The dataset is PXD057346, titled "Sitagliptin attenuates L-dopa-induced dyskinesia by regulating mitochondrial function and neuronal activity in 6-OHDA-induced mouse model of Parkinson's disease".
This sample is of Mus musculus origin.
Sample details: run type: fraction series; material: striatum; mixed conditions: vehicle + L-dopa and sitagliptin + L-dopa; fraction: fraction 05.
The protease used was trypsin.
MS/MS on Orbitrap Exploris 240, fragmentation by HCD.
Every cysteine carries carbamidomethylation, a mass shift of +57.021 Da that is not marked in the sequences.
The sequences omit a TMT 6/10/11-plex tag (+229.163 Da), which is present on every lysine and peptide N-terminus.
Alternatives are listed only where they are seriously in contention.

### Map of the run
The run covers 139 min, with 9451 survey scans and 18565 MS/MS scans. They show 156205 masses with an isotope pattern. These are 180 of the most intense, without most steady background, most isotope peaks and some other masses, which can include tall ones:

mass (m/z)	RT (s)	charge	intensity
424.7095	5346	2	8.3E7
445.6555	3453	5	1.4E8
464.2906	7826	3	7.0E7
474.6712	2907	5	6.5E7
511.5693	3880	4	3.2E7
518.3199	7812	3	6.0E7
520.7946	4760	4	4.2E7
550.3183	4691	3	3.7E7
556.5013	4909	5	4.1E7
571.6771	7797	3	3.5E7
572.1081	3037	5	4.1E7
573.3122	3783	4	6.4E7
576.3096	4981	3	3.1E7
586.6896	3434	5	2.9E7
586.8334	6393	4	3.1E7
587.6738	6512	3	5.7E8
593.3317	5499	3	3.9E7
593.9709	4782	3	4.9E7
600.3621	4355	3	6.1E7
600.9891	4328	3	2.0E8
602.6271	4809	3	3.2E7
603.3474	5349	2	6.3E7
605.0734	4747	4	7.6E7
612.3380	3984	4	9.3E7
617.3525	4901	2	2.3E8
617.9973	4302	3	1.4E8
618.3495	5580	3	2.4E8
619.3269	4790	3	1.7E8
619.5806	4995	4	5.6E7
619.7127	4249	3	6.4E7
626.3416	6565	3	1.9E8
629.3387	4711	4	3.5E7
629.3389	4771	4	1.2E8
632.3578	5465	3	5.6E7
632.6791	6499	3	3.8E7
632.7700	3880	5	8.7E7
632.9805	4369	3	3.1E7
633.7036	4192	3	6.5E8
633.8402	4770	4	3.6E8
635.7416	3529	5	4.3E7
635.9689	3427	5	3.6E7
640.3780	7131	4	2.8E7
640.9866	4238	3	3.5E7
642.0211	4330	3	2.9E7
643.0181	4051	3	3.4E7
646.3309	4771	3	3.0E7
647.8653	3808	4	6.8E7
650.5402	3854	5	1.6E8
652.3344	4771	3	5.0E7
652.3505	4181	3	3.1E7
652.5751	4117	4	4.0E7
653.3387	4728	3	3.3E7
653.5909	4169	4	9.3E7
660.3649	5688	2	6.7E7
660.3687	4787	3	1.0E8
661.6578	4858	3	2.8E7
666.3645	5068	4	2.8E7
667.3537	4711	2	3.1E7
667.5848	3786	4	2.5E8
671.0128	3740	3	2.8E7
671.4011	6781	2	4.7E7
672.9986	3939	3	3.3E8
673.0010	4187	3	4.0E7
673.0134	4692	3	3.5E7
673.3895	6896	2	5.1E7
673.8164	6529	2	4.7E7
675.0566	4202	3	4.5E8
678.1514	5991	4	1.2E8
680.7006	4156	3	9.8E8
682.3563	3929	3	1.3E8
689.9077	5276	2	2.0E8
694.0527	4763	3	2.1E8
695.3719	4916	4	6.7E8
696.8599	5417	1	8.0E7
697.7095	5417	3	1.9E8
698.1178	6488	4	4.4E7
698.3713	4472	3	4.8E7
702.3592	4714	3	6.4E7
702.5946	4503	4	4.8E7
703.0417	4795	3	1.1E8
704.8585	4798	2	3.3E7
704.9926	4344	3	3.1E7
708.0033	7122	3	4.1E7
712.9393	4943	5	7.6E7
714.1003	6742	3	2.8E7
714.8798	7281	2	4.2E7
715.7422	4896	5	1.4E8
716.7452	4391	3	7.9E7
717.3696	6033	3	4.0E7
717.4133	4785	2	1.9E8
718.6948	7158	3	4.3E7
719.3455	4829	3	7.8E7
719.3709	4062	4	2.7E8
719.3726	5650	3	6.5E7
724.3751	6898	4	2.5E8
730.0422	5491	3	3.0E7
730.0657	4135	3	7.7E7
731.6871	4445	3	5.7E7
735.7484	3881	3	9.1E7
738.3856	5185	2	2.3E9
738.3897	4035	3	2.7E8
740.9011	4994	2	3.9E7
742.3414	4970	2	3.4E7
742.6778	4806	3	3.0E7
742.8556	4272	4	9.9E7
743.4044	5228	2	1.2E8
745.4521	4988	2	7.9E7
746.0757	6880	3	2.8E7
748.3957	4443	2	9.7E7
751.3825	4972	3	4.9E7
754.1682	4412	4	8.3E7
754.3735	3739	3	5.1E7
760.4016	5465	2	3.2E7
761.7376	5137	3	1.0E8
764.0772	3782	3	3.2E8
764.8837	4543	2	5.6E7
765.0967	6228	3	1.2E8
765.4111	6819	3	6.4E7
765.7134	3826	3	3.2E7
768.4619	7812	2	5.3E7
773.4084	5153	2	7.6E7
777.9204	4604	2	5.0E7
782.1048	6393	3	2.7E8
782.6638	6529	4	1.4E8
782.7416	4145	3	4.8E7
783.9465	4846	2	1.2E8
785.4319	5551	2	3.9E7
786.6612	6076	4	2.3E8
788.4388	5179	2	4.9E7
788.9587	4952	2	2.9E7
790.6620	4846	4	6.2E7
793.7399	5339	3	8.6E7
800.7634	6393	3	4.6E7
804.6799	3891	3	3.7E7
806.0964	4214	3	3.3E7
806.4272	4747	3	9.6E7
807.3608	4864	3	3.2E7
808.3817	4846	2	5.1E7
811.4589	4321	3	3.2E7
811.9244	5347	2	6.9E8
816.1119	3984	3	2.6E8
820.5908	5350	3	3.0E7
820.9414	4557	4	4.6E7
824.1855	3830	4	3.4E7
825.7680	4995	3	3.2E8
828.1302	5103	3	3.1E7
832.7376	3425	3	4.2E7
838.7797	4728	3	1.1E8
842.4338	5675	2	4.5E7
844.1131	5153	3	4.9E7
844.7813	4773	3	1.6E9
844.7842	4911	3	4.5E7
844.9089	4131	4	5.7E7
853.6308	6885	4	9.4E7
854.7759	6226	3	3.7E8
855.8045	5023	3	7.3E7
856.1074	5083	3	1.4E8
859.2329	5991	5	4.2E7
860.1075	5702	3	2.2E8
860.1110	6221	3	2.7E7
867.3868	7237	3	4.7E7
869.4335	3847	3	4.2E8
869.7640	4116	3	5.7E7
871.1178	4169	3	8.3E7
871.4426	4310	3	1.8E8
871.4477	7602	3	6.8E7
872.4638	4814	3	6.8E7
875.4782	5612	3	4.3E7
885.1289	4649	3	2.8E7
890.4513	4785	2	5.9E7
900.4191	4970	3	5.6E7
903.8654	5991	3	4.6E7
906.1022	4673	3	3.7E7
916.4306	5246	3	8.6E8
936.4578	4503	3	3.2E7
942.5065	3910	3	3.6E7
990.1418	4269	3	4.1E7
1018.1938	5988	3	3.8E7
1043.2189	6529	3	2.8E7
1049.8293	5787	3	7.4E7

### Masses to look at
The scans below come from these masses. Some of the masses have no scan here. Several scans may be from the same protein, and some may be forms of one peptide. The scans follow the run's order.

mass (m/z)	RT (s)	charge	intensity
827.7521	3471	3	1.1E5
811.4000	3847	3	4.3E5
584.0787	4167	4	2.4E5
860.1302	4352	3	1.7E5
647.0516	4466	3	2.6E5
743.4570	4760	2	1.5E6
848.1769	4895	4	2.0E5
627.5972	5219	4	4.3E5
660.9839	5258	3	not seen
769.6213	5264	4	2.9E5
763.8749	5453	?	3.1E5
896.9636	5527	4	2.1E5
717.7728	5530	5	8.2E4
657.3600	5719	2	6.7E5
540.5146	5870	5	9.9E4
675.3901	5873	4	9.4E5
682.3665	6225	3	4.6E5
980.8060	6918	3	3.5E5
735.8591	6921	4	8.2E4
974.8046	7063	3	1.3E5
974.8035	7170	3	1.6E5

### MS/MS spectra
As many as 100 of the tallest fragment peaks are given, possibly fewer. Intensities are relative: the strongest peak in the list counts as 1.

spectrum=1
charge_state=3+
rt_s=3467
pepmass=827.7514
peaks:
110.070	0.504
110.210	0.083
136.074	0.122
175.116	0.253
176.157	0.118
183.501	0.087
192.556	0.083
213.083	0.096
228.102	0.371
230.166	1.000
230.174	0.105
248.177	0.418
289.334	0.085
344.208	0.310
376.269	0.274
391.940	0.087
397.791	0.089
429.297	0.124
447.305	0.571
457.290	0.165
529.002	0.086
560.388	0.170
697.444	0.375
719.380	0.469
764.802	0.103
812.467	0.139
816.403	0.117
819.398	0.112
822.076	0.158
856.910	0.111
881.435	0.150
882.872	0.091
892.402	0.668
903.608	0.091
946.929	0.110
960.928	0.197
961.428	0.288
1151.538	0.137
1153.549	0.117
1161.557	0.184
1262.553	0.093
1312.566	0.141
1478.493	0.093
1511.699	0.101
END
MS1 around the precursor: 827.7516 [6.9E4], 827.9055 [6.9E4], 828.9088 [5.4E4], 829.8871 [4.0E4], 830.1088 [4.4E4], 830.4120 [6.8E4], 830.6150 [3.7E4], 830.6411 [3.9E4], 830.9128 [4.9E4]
Shortlist:
* NIFDYCRENNIDHIAK with an M+1 precursor [confident, 99%]
Annotated peaks: y1 (376.269); y2 (447.305); y3 (560.388); y4 (697.444); y5 (812.467); y12++ (881.435); b1 (344.208); b2 (457.290); b4 (719.380); b12++ (892.402); b13++ (960.928); a2 (429.297); Imm-H (110.070); Imm-Y (136.074); tag ion (230.166); b13++ isotope (961.428)

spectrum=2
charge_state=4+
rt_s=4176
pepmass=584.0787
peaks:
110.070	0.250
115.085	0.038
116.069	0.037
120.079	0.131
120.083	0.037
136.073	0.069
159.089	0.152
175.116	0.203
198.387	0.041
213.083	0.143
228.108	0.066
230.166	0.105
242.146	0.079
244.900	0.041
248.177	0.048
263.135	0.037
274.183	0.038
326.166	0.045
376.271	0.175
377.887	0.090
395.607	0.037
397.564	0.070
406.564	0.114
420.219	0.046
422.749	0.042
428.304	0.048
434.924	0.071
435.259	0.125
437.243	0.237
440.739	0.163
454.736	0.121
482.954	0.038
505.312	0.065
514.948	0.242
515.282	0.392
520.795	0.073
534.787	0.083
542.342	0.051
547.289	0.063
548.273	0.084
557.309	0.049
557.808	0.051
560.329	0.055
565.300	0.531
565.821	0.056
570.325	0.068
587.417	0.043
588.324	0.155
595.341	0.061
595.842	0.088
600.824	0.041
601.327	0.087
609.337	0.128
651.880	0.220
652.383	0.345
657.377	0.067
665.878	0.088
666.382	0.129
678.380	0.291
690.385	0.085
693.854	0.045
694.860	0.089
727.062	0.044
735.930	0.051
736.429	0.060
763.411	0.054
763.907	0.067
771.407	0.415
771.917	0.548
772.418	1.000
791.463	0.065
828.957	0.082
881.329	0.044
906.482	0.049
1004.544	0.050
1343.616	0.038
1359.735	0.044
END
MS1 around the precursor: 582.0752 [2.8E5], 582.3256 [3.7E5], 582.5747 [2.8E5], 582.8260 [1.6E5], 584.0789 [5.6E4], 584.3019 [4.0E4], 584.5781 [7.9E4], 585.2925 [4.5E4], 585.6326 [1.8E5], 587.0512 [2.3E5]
Shortlist:
* KEREESLPDLLQYVR [confident, 99%]
Annotated peaks: y1 (175.116); y2 (274.183); y3 (437.243); y4 (565.300); y5 (678.380); y6 (791.463); y7 (906.482); b1 (587.417); b5++ (565.821); b6++ (609.337); b6+++ (406.564); b7++ (665.878); b9++ (771.917); b9+++ (514.948); y3-NH3 (420.219); y4-H2O (547.289); y4-NH3 (548.273); b5-NH3++ (557.309); b6-NH3++ (600.824); internal LPD (326.166); Imm-Y (136.073); tag ion (230.166); b9+++ isotope (515.282); b5-NH3++ isotope (557.808); b7++ isotope (666.382); b9++ isotope (772.418)

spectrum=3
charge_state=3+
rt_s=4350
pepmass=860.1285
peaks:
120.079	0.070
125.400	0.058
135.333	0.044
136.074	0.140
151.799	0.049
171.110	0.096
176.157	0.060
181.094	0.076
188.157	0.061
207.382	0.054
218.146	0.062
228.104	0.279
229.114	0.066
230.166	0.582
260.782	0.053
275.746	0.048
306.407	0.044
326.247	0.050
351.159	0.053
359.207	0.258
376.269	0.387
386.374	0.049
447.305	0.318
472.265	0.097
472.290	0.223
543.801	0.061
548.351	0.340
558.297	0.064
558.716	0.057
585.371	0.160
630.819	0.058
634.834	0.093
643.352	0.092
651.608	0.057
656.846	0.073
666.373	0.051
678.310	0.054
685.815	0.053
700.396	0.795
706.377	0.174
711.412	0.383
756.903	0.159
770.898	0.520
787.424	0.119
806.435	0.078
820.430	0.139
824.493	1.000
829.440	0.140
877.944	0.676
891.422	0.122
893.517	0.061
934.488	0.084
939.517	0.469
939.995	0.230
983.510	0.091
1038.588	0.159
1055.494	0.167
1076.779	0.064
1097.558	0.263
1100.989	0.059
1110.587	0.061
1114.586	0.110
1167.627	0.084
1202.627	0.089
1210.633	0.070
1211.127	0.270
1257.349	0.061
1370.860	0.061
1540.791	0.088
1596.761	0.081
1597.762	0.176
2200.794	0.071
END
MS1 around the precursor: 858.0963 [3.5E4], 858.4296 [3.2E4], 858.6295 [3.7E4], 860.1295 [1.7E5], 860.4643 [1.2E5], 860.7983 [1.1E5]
Shortlist:
* EILDSRGNPTVEVDLYTAK [confident, 99%]
Annotated peaks: y1 (376.269); y2 (447.305); y3 (548.351); y4 (711.412); y5 (824.493); y6 (939.517); y7 (1038.588); y8 (1167.627); y15++ (939.995); y18++ (1110.587); b1 (359.207); b2 (472.290); b3 (585.371); b4 (700.396); b5 (787.424); b6++ (472.265); b8 (1114.586); b10++ (656.846); b11++ (706.377); b12 (1540.791); b12++ (770.898); b13++ (820.430); b14++ (877.944); b15++ (934.488); b8-NH3 (1097.558); internal LD (229.114); Imm-Y (136.074); tag ion (230.166)

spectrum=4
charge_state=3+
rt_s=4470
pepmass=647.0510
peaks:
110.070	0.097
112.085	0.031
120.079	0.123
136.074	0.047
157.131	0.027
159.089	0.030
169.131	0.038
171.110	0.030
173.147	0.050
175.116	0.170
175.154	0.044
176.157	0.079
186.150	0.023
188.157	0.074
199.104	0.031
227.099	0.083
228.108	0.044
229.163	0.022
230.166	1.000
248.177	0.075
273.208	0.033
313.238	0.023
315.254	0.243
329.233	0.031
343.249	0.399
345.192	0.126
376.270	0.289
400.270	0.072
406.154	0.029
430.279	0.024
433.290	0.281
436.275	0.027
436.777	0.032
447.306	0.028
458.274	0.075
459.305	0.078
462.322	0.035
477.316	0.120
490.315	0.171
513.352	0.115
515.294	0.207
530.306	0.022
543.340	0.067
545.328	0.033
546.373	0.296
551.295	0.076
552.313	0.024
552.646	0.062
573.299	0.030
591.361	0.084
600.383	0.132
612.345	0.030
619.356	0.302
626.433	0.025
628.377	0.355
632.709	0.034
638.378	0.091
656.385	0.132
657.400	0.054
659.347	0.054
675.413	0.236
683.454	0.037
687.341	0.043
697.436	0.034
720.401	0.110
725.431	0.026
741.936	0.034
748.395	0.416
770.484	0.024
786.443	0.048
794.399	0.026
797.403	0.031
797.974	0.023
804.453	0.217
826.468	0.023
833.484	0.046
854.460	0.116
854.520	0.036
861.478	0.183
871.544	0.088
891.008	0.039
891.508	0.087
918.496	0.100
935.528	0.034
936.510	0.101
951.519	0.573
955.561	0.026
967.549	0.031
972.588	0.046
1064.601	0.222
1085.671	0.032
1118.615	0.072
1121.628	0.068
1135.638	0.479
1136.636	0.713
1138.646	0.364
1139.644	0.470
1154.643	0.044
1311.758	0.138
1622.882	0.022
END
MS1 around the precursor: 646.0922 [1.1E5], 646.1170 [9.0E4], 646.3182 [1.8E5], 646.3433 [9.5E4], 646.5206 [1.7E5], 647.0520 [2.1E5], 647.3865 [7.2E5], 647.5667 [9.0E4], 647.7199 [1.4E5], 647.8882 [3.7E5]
Shortlist:
* DIGLPEITPKLER [fairly confident, 90%]
Annotated peaks: y1 (175.116); y5 (871.544); y5++ (436.275); y6 (972.588); y7 (1085.671); y7++ (543.340); y9 (1311.758); y9++ (656.385); y12++ (797.974); b1 (345.192); b2 (458.274); b3 (515.294); b4 (628.377); b5 (725.431); b6 (854.460); b7 (967.549); y5-NH3 (854.520); y6-NH3 (955.561); a2 (430.279); a4 (600.383); a5 (697.436); Imm-R-NH3 (112.085); tag ion (230.166)

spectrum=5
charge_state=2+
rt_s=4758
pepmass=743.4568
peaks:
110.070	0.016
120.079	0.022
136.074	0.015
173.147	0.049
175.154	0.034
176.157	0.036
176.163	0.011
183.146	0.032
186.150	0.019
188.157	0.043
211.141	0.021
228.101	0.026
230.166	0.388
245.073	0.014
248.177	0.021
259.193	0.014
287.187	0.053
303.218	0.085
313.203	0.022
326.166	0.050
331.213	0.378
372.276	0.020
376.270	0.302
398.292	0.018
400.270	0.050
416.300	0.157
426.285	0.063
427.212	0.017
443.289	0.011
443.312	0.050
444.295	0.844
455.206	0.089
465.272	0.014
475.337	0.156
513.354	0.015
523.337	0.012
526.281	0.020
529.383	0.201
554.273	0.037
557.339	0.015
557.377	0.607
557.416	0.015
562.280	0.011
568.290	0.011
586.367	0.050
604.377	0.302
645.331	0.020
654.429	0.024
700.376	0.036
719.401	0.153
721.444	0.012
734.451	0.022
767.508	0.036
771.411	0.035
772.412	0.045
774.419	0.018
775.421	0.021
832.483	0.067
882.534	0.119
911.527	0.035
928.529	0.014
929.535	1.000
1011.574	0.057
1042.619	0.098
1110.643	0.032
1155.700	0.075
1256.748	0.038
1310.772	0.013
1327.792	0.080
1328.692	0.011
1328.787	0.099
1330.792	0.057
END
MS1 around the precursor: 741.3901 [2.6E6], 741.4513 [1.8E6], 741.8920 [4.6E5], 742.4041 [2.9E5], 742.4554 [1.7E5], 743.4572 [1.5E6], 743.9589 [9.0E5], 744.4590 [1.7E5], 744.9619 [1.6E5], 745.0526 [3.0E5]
Shortlist:
* TLIPLDEVK [confident, 99%]
Annotated peaks: y1 (376.270); y2 (475.337); y3 (604.377); y4 (719.401); y5 (832.483); y6 (929.535); y6++ (465.272); y7 (1042.619); y8 (1155.700); b1 (331.213); b2 (444.295); b3 (557.377); b4 (654.429); b5 (767.508); b6 (882.534); b7 (1011.574); b8 (1110.643); y3-H2O (586.367); y6-H2O (911.527); b2-H2O (426.285); a1 (303.218); a2 (416.300); a3 (529.383); p-H2O++ (734.451); internal IP-CO (183.146); internal IP (211.141); internal DE (245.073); internal PLD (326.166); internal PLDE (455.206); internal PLDEV (554.273); tag ion (230.166)

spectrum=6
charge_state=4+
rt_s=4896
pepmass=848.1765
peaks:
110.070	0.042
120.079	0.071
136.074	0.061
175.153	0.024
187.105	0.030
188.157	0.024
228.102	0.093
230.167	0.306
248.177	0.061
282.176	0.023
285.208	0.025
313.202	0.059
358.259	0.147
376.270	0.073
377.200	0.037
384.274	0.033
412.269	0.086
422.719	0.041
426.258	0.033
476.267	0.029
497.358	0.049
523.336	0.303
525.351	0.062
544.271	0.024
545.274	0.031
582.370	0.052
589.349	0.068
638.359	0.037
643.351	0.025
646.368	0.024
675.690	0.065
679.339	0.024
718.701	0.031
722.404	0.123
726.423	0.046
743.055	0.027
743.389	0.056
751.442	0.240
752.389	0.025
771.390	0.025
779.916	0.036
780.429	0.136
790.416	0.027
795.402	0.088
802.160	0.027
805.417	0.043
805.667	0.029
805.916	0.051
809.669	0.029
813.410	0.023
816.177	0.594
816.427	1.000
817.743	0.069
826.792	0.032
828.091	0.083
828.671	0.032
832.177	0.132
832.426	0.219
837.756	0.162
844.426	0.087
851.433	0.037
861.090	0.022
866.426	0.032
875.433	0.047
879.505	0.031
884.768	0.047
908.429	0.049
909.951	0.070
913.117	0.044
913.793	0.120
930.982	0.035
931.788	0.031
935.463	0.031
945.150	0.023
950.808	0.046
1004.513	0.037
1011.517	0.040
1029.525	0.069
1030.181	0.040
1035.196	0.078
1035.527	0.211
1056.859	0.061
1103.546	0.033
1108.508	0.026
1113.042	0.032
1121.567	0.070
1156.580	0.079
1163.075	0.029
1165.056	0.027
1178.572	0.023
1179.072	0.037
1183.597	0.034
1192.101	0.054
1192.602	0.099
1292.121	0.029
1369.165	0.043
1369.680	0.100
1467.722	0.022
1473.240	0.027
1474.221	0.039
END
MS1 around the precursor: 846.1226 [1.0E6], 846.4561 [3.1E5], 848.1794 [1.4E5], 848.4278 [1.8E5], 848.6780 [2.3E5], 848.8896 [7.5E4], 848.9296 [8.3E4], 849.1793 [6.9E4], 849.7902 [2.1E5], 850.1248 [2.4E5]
Shortlist:
* M[Oxidation]VIGM[Oxidation]DVAASEFYRDGKYDLDFK [confident, 99%]
Annotated peaks: y1 (376.270); y2 (523.336); y3 (638.359); y4 (751.442); y6 (1029.525); y8++ (722.404); y9++ (779.916); y12+++ (675.690); y13+++ (718.701); y15++ (1156.580); y15+++ (771.390); y16++ (1192.101); y17+++ (828.091); y18+++ (866.426); b1 (377.200); b2 (476.267); b3 (589.349); b4 (646.368); b6 (908.429); y1-H2O (358.259); y6-H2O (1011.517); y11-NH3++ (930.982); y12-NH3++ (1004.513); y16-NH3++ (1183.597); b2-CH4SO (412.269); b3-CH4SO (525.351); b4-CH4SO (582.370); b6-CH4SO (844.426); p-CH4SO++++ (832.177); Imm-F (120.079); Imm-Y (136.074); tag ion (230.167); p-CH4SO++++ isotope (832.426); y16++ isotope (1192.602)

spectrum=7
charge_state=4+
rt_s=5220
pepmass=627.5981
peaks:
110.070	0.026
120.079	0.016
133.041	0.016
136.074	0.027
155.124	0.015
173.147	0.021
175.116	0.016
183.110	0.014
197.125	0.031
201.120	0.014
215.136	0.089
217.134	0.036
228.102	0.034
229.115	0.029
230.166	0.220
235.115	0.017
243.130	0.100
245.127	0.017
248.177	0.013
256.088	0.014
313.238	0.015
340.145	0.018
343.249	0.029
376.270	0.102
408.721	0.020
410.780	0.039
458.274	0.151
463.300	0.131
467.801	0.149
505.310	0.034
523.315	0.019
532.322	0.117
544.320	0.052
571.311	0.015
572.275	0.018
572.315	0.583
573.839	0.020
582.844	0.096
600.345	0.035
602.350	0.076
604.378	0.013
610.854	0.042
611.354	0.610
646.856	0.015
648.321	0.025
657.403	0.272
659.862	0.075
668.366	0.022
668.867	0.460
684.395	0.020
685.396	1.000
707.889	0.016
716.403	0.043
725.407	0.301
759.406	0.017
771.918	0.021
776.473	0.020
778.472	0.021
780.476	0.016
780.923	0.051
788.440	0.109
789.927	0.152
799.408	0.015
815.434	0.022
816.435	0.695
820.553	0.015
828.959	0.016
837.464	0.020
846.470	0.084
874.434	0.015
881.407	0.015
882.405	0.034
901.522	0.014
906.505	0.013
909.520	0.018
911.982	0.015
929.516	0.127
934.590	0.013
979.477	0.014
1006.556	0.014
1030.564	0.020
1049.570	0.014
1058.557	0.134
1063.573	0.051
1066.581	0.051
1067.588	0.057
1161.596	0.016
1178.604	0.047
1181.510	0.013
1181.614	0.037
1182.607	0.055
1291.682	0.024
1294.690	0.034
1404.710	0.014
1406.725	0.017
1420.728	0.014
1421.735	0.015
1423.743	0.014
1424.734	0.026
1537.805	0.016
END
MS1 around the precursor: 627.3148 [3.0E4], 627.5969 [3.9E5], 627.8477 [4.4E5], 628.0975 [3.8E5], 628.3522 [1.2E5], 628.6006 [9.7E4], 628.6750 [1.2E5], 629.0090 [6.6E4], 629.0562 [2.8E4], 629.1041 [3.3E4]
Shortlist:
* LDNLMLELDGTENKSK [confident, 99%]
Annotated peaks: y1 (376.270); y2 (463.300); y3 (820.553); y3++ (410.780); y4 (934.590); y4++ (467.801); y5++ (532.322); y6++ (582.844); y7++ (611.354); y8++ (668.867); y9++ (725.407); y10++ (789.927); y11++ (846.470); y12++ (911.982); b1 (343.249); b2 (458.274); b3 (572.315); b4 (685.396); b5 (816.435); b6 (929.516); b7 (1058.557); y5-H2O++ (523.315); y6-H2O++ (573.839); y7-H2O++ (602.350); y8-H2O++ (659.862); y9-H2O++ (716.403); y10-H2O++ (780.923); y11-H2O++ (837.464); b4-NH3 (668.366); b5-NH3 (799.408); a3 (544.320); a4 (657.403); a5 (788.440); a6 (901.522); a7 (1030.564); internal LD-CO (201.120); internal LE-CO (215.136); internal LM-CO (217.134); internal LD (229.115); internal LE (243.130); internal LM (245.127); tag ion (230.166)

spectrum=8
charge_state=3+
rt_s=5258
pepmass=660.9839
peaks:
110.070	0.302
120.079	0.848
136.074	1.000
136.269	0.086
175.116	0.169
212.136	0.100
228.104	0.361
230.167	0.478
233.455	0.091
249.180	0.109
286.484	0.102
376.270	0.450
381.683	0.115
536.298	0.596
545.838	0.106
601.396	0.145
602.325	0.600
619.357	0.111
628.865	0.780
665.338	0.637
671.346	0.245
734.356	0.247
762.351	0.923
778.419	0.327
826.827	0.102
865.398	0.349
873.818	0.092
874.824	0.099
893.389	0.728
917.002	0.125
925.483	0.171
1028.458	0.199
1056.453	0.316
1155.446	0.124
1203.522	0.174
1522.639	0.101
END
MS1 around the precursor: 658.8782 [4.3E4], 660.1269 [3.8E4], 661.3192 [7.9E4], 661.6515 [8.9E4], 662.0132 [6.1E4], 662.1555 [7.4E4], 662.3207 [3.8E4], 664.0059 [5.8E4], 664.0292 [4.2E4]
Shortlist:
* LGSDCMYFLECK [confident, 99%]
Annotated peaks: y1 (376.270); y2 (536.298); y3 (665.338); y4 (778.419); y5 (925.483); b4 (602.325); b5 (762.351); b6 (893.389); b7 (1056.453); b8 (1203.522); a5 (734.356); a6 (865.398); a7 (1028.458); Imm-F (120.079); Imm-Y (136.074); tag ion (230.167)

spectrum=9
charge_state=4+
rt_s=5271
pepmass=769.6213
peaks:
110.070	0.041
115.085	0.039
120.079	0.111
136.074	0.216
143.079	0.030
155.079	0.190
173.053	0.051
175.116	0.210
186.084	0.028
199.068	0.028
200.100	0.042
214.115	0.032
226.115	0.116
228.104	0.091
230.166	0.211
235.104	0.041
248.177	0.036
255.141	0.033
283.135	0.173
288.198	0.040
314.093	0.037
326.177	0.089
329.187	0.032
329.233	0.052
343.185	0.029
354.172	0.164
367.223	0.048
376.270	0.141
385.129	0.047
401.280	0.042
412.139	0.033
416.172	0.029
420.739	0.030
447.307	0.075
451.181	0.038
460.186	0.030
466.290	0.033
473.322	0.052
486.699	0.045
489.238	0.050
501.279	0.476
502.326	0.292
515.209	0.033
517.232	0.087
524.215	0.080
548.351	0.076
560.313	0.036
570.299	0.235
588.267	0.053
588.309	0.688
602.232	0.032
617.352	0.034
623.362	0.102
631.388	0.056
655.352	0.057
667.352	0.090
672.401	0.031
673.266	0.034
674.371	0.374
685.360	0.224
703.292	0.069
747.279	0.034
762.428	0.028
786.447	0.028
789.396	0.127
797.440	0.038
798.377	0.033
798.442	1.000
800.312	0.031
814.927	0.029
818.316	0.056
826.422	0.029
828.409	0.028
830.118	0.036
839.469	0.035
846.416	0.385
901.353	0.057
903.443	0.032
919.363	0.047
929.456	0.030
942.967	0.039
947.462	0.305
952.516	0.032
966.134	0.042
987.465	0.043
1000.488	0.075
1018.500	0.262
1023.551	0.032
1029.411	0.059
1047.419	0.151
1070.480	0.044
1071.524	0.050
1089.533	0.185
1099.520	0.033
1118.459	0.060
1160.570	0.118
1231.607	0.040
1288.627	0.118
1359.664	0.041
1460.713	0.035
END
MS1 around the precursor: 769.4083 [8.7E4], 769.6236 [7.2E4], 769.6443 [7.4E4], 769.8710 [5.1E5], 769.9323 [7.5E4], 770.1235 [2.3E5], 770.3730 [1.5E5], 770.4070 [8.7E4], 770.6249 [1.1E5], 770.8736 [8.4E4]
Shortlist:
* VGDSPIPGAGAYADDTAGAAAATGDGDTLLR [confident, 99%]
Annotated peaks: y1 (175.116); y2 (288.198); y3 (401.280); y4 (502.326); y5 (617.352); y6 (674.371); y7 (789.396); y8 (846.416); y9 (947.462); y10 (1018.500); y11 (1089.533); y12 (1160.570); y13 (1231.607); y14 (1288.627); y15 (1359.664); y16 (1460.713); b1 (329.233); b3 (501.279); b4 (588.309); b5 (685.360); b6 (798.442); b8 (952.516); b9 (1023.551); y8-H2O (828.409); y9-H2O (929.456); y10-H2O (1000.488); y11-H2O (1071.524); b4-H2O (570.299); b5-H2O (667.352); a4 (560.313); internal AA-CO (115.085); internal AA (143.079); internal PG (155.079); internal GD (173.053); internal GAG (186.084); internal AGA (200.100); internal AAA (214.115); internal PGA (226.115); internal AY (235.104); internal PGAG (283.135); internal PGAGA (354.172); internal PGAGAY (517.232); Imm-Y (136.074); tag ion (230.166)

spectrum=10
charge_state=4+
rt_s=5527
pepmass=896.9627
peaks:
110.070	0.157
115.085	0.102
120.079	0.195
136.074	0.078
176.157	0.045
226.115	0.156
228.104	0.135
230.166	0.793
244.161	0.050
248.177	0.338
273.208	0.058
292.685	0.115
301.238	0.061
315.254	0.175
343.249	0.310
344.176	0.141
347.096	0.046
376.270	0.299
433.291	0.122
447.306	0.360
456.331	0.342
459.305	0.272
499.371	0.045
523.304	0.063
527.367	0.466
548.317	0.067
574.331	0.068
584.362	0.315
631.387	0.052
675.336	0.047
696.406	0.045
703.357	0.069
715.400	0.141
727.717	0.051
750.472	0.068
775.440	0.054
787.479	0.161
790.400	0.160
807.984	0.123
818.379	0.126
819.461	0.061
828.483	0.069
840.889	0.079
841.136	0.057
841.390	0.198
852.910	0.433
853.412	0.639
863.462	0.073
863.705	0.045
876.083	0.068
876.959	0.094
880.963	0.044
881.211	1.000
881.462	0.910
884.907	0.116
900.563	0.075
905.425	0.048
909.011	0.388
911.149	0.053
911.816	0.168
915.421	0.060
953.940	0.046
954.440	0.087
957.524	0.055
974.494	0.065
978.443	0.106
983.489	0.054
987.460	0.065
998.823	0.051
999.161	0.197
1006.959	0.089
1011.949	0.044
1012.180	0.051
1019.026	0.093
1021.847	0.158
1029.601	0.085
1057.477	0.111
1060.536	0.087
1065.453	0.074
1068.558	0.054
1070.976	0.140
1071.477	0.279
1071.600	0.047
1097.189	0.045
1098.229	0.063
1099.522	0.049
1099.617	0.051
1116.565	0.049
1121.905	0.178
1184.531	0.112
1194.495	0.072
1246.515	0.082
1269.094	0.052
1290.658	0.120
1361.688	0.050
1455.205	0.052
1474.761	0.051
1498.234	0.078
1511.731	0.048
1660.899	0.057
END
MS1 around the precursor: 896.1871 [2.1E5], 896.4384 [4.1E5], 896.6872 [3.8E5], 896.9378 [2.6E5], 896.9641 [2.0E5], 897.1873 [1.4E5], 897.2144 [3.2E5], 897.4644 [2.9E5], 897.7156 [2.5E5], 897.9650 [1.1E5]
Shortlist:
* ILAPYLEIKDSDIRQIECDSEDM[Oxidation]K [confident, 99%]
Annotated peaks: y1 (376.270); y2 (523.304); y12++ (884.907); b1 (343.249); b2 (456.331); b3 (527.367); b5 (787.479); b6 (900.563); b7 (1029.601); b9++ (750.472); b10++ (807.984); b12++ (909.011); b17+++ (819.461); b19+++ (911.149); y2-CH4SO (459.305); y3-CH4SO (574.331); y5-CH4SO (790.400); y6-CH4SO (905.425); y7-CH4SO (1065.453); y8-CH4SO (1194.495); y12-CH4SO++ (852.910); a1 (315.254); a3 (499.371); p-CH4SO++++ (880.963); internal KDSD (675.336); Imm-Y (136.074); tag ion (230.166); y12-CH4SO++ isotope (853.412)

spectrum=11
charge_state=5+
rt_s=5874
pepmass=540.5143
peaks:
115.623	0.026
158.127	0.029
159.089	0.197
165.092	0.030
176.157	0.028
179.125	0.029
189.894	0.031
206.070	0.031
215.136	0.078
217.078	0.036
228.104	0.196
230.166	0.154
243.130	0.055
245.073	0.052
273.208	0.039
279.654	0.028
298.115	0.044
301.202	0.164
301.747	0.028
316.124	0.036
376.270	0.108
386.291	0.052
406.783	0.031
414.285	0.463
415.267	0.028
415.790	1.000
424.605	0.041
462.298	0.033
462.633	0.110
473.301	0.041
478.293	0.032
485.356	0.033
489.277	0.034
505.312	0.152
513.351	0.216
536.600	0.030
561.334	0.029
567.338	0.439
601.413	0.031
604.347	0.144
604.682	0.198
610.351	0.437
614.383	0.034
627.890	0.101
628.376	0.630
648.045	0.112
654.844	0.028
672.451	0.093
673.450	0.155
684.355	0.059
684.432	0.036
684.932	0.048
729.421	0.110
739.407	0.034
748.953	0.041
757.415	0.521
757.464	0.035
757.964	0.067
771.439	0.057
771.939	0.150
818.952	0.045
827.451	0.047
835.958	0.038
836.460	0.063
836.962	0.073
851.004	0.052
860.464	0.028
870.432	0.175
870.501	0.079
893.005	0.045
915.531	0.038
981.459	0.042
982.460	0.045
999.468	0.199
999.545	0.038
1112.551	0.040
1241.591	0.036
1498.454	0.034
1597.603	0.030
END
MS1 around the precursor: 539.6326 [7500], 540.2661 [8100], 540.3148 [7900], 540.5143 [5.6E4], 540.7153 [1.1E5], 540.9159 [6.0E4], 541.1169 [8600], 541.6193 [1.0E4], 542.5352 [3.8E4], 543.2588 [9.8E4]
Shortlist:
* ALVDELEWEIARVDPKK [confident, 99%]
Annotated peaks: y1 (376.270); y3++ (415.790); y4++ (473.301); y7+++ (424.605); y8+++ (462.298); y9++ (757.464); y9+++ (505.312); y10+++ (567.338); y11+++ (610.351); y12+++ (648.045); b1 (301.202); b2 (414.285); b3 (513.351); b4 (628.376); b5 (757.415); b6 (870.501); b7 (999.545); y7-NH3++ (627.890); y8-NH3++ (684.432); y9-NH3++ (748.953); b5-H2O (739.407); a1 (273.208); a2 (386.291); a3 (485.356); a5 (729.421); internal EL-CO (215.136); internal DE-CO (217.078); internal EL (243.130); internal DE (245.073); internal EW-H2O (298.115); internal EW (316.124); Imm-W (159.089); tag ion (230.166); y8-NH3++ isotope (684.932)

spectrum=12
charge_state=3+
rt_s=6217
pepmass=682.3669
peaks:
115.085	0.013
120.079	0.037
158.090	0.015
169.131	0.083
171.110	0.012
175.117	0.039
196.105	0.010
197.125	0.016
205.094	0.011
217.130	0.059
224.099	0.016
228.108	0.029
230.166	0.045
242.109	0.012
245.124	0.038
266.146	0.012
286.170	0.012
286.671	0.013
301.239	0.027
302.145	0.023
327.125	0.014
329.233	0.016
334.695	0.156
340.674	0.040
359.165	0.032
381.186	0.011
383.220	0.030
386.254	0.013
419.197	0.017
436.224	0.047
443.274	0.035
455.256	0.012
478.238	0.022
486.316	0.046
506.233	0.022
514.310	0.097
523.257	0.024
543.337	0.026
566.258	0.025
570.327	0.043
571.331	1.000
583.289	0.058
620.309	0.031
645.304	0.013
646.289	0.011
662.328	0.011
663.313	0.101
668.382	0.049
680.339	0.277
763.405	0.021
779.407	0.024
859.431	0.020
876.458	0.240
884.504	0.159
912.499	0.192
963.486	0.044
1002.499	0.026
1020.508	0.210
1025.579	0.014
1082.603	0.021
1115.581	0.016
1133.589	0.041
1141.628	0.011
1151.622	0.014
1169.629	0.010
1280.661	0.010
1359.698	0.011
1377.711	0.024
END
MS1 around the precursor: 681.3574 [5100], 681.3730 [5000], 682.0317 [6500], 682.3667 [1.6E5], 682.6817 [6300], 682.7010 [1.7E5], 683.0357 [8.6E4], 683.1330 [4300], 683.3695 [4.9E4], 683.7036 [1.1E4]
Shortlist:
* VGGAGPPFLGSPVPFGGFR [confident, 99%]
Annotated peaks: y1 (175.117); y4 (436.224); y5 (583.289); y6 (680.339); y6++ (340.674); y7 (779.407); y8 (876.458); y9 (963.486); y10 (1020.508); y11 (1133.589); y12 (1280.661); y13 (1377.711); b1 (329.233); b2 (386.254); b3 (443.274); b4 (514.310); b5 (571.331); b6 (668.382); b8 (912.499); b9 (1025.579); b10 (1082.603); b11 (1169.629); y1-NH3 (158.090); y4-NH3 (419.197); y5-NH3 (566.258); y6-NH3 (663.313); y8-NH3 (859.431); y10-H2O (1002.499); y11-H2O (1115.581); y13-H2O (1359.698); b11-H2O (1151.622); a1 (301.239); a4 (486.316); a5 (543.337); a8 (884.504); internal PV-CO (169.131); internal LG (171.110); internal PV (197.125); internal FG (205.094); internal PF-CO (217.130); internal GSP-H2O (224.099); internal GSP (242.109); internal PF (245.124); internal PFG (302.145); internal PFGG (359.165); internal PPFL (455.256); internal PFGGF (506.233); Imm-F (120.079); tag ion (230.166)

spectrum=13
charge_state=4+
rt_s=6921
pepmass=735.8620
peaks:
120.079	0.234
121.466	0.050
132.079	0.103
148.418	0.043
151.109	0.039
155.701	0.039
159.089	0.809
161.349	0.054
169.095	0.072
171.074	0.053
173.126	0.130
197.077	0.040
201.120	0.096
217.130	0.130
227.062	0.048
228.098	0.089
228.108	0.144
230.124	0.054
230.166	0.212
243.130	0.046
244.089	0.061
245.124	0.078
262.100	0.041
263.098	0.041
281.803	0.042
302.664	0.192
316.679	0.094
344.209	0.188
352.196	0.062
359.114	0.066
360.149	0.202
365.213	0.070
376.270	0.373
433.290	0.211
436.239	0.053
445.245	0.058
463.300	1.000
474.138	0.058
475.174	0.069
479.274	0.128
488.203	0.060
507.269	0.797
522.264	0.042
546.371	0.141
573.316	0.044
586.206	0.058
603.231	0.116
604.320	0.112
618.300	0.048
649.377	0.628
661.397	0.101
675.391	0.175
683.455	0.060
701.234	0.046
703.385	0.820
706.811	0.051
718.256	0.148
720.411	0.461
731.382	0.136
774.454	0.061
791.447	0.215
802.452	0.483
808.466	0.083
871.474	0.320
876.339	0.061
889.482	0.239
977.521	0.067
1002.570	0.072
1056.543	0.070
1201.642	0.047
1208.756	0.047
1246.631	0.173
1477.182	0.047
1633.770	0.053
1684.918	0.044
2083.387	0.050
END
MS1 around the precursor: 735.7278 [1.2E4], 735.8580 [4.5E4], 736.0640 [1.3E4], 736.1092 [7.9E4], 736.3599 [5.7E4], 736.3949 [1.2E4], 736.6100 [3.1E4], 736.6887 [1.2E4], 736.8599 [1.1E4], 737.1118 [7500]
Shortlist:
* NYPVVSIEDPFDQDDWAAWSK [fairly confident, 90%]
Annotated peaks: y1 (376.270); y2 (463.300); y3 (649.377); y4 (720.411); y5 (791.447); y6 (977.521); b1 (344.209); b2 (507.269); b3 (604.320); b4 (703.385); b5 (802.452); b6 (889.482); b7 (1002.570); b9 (1246.631); y3-NH3++ (316.679); y4-NH3++ (352.196); b6-H2O (871.474); a2 (479.274); a4 (675.391); a5 (774.454); internal SI-CO (173.126); internal SI (201.120); internal PF-CO (217.130); internal IE (243.130); internal DQ (244.089); internal PF (245.124); internal FD (263.098); internal DQD (359.114); internal DPF (360.149); internal DQDD (474.138); internal DPFD (475.174); internal PFDQ (488.203); internal PFDQD (603.231); internal PFDQDD (718.256); Imm-F (120.079); Imm-W (159.089); tag ion (230.166)

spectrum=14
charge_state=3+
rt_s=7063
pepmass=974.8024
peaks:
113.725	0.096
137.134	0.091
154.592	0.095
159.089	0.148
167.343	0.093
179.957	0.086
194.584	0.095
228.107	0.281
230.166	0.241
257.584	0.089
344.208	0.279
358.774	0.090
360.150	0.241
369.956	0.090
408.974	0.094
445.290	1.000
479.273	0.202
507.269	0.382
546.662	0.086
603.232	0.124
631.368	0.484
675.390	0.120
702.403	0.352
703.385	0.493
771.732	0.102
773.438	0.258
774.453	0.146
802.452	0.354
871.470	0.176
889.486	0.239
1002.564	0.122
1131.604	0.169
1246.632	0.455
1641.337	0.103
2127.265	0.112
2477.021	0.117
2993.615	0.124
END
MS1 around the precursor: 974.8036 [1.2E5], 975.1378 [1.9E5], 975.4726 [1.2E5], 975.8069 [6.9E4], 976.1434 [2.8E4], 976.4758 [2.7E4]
Relative to scan 13, the neutral mass is about 18.03 Da lighter. Recurring here: that scan's b1, b2, b4, b5, b6, b7 and b9.
Shortlist:
* NYPVVSIEDPFDQDDWAAWS[Dehydrated]K [fairly confident, 90%]
Annotated peaks: y2 (445.290); y3 (631.368); y4 (702.403); y5 (773.438); b1 (344.208); b2 (507.269); b4 (703.385); b5 (802.452); b6 (889.486); b7 (1002.564); b8 (1131.604); b9 (1246.632); b6-H2O (871.470); a2 (479.273); a4 (675.390); internal DPF (360.150); internal PFDQD (603.232); Imm-W (159.089); tag ion (230.166)

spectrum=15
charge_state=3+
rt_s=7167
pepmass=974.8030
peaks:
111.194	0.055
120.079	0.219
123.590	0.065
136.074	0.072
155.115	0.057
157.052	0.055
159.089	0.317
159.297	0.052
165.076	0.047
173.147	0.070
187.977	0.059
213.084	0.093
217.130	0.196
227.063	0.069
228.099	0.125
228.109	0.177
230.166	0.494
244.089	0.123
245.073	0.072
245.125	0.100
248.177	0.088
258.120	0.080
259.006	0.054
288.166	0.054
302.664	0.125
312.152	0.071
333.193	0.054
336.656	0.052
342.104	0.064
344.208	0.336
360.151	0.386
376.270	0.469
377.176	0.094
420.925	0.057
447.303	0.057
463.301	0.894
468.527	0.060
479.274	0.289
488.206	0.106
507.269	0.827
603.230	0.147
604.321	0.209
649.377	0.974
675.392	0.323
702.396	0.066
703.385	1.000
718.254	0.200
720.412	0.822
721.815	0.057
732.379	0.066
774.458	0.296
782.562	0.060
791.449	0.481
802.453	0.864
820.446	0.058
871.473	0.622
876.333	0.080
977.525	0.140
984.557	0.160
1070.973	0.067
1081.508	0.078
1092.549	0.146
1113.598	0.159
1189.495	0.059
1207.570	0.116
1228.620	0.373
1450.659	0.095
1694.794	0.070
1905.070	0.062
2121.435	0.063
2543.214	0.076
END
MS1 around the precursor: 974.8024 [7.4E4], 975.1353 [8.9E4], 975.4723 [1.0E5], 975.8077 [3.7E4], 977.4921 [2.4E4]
The same precursor as scan 14, but 2 min later. A modification may sit on another residue here, which would move the fragments between the two sites. Shared peaks include that scan's b1, b2, b4 and b5.
Shortlist:
* NYPVVS[Dehydrated]IEDPFDQDDWAAWSK [fairly confident, 90%]
Annotated peaks: y1 (376.270); y2 (463.301); y3 (649.377); y4 (720.412); y5 (791.449); y6 (977.525); y7 (1092.549); y8 (1207.570); y10 (1450.659); b1 (344.208); b2 (507.269); b3 (604.321); b4 (703.385); b5 (802.453); b6 (871.473); b7 (984.557); b8 (1113.598); b9 (1228.620); y4-H2O (702.396); a2 (479.274); a4 (675.392); a5 (774.458); internal DP (213.084); internal PF-CO (217.130); internal ED-H2O (227.063); internal DQ (244.089); internal ED (245.073); internal PF (245.125); internal WA (258.120); internal S[Dehydrated]IE (312.152); internal DPF (360.151); internal PFDQ (488.206); internal PFDQD (603.230); internal PFDQDD (718.254); Imm-F (120.079); Imm-Y (136.074); Imm-W (159.089); tag ion (230.166)

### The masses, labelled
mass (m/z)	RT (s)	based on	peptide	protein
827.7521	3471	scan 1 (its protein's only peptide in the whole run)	NIFDYCRENNIDHIAK with an M+1 precursor	Acbd6 (rests on one peptide)
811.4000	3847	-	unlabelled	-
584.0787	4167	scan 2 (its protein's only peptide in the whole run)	KEREESLPDLLQYVR	Klhl12 (rests on one peptide)
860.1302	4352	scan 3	EILDSRGNPTVEVDLYTAK	Eno2
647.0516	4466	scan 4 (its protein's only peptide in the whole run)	DIGLPEITPKLER	Ncoa2 (rests on one peptide)
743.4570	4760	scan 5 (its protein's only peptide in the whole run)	TLIPLDEVK	Ipo4 (rests on one peptide)
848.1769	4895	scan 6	M[Oxidation]VIGM[Oxidation]DVAASEFYRDGKYDLDFK	Eno2
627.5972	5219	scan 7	LDNLMLELDGTENKSK	Eno2
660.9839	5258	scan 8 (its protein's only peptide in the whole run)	LGSDCMYFLECK	Rnf14 (rests on one peptide)
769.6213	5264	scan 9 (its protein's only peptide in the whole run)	VGDSPIPGAGAYADDTAGAAAATGDGDTLLR	Aga (rests on one peptide)
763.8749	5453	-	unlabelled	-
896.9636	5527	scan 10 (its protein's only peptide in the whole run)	ILAPYLEIKDSDIRQIECDSEDM[Oxidation]K	Thoc1 (rests on one peptide)
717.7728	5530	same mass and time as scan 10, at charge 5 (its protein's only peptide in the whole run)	ILAPYLEIKDSDIRQIECDSEDM[Oxidation]K	Thoc1 (rests on one peptide)
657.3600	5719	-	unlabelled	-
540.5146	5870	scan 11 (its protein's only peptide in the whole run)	ALVDELEWEIARVDPKK	Cnpy2 (rests on one peptide)
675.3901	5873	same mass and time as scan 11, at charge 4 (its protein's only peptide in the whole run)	ALVDELEWEIARVDPKK	Cnpy2 (rests on one peptide)
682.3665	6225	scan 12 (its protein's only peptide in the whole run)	VGGAGPPFLGSPVPFGGFR	Pygo2 (rests on one peptide)
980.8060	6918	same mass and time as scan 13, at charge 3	NYPVVSIEDPFDQDDWAAWSK	Eno2
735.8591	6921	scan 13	NYPVVSIEDPFDQDDWAAWSK	Eno2
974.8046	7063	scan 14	NYPVVSIEDPFDQDDWAAWS[Dehydrated]K	Eno2
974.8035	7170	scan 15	NYPVVS[Dehydrated]IEDPFDQDDWAAWSK	Eno2

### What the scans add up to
- Scans 3, 6, 7, 13, 14 and 15: 4 peptides of Gamma-enolase (Eno2, P17183). These scans cover residues 10-28, 90-105, 240-262 and 286-306 of its 434 residues.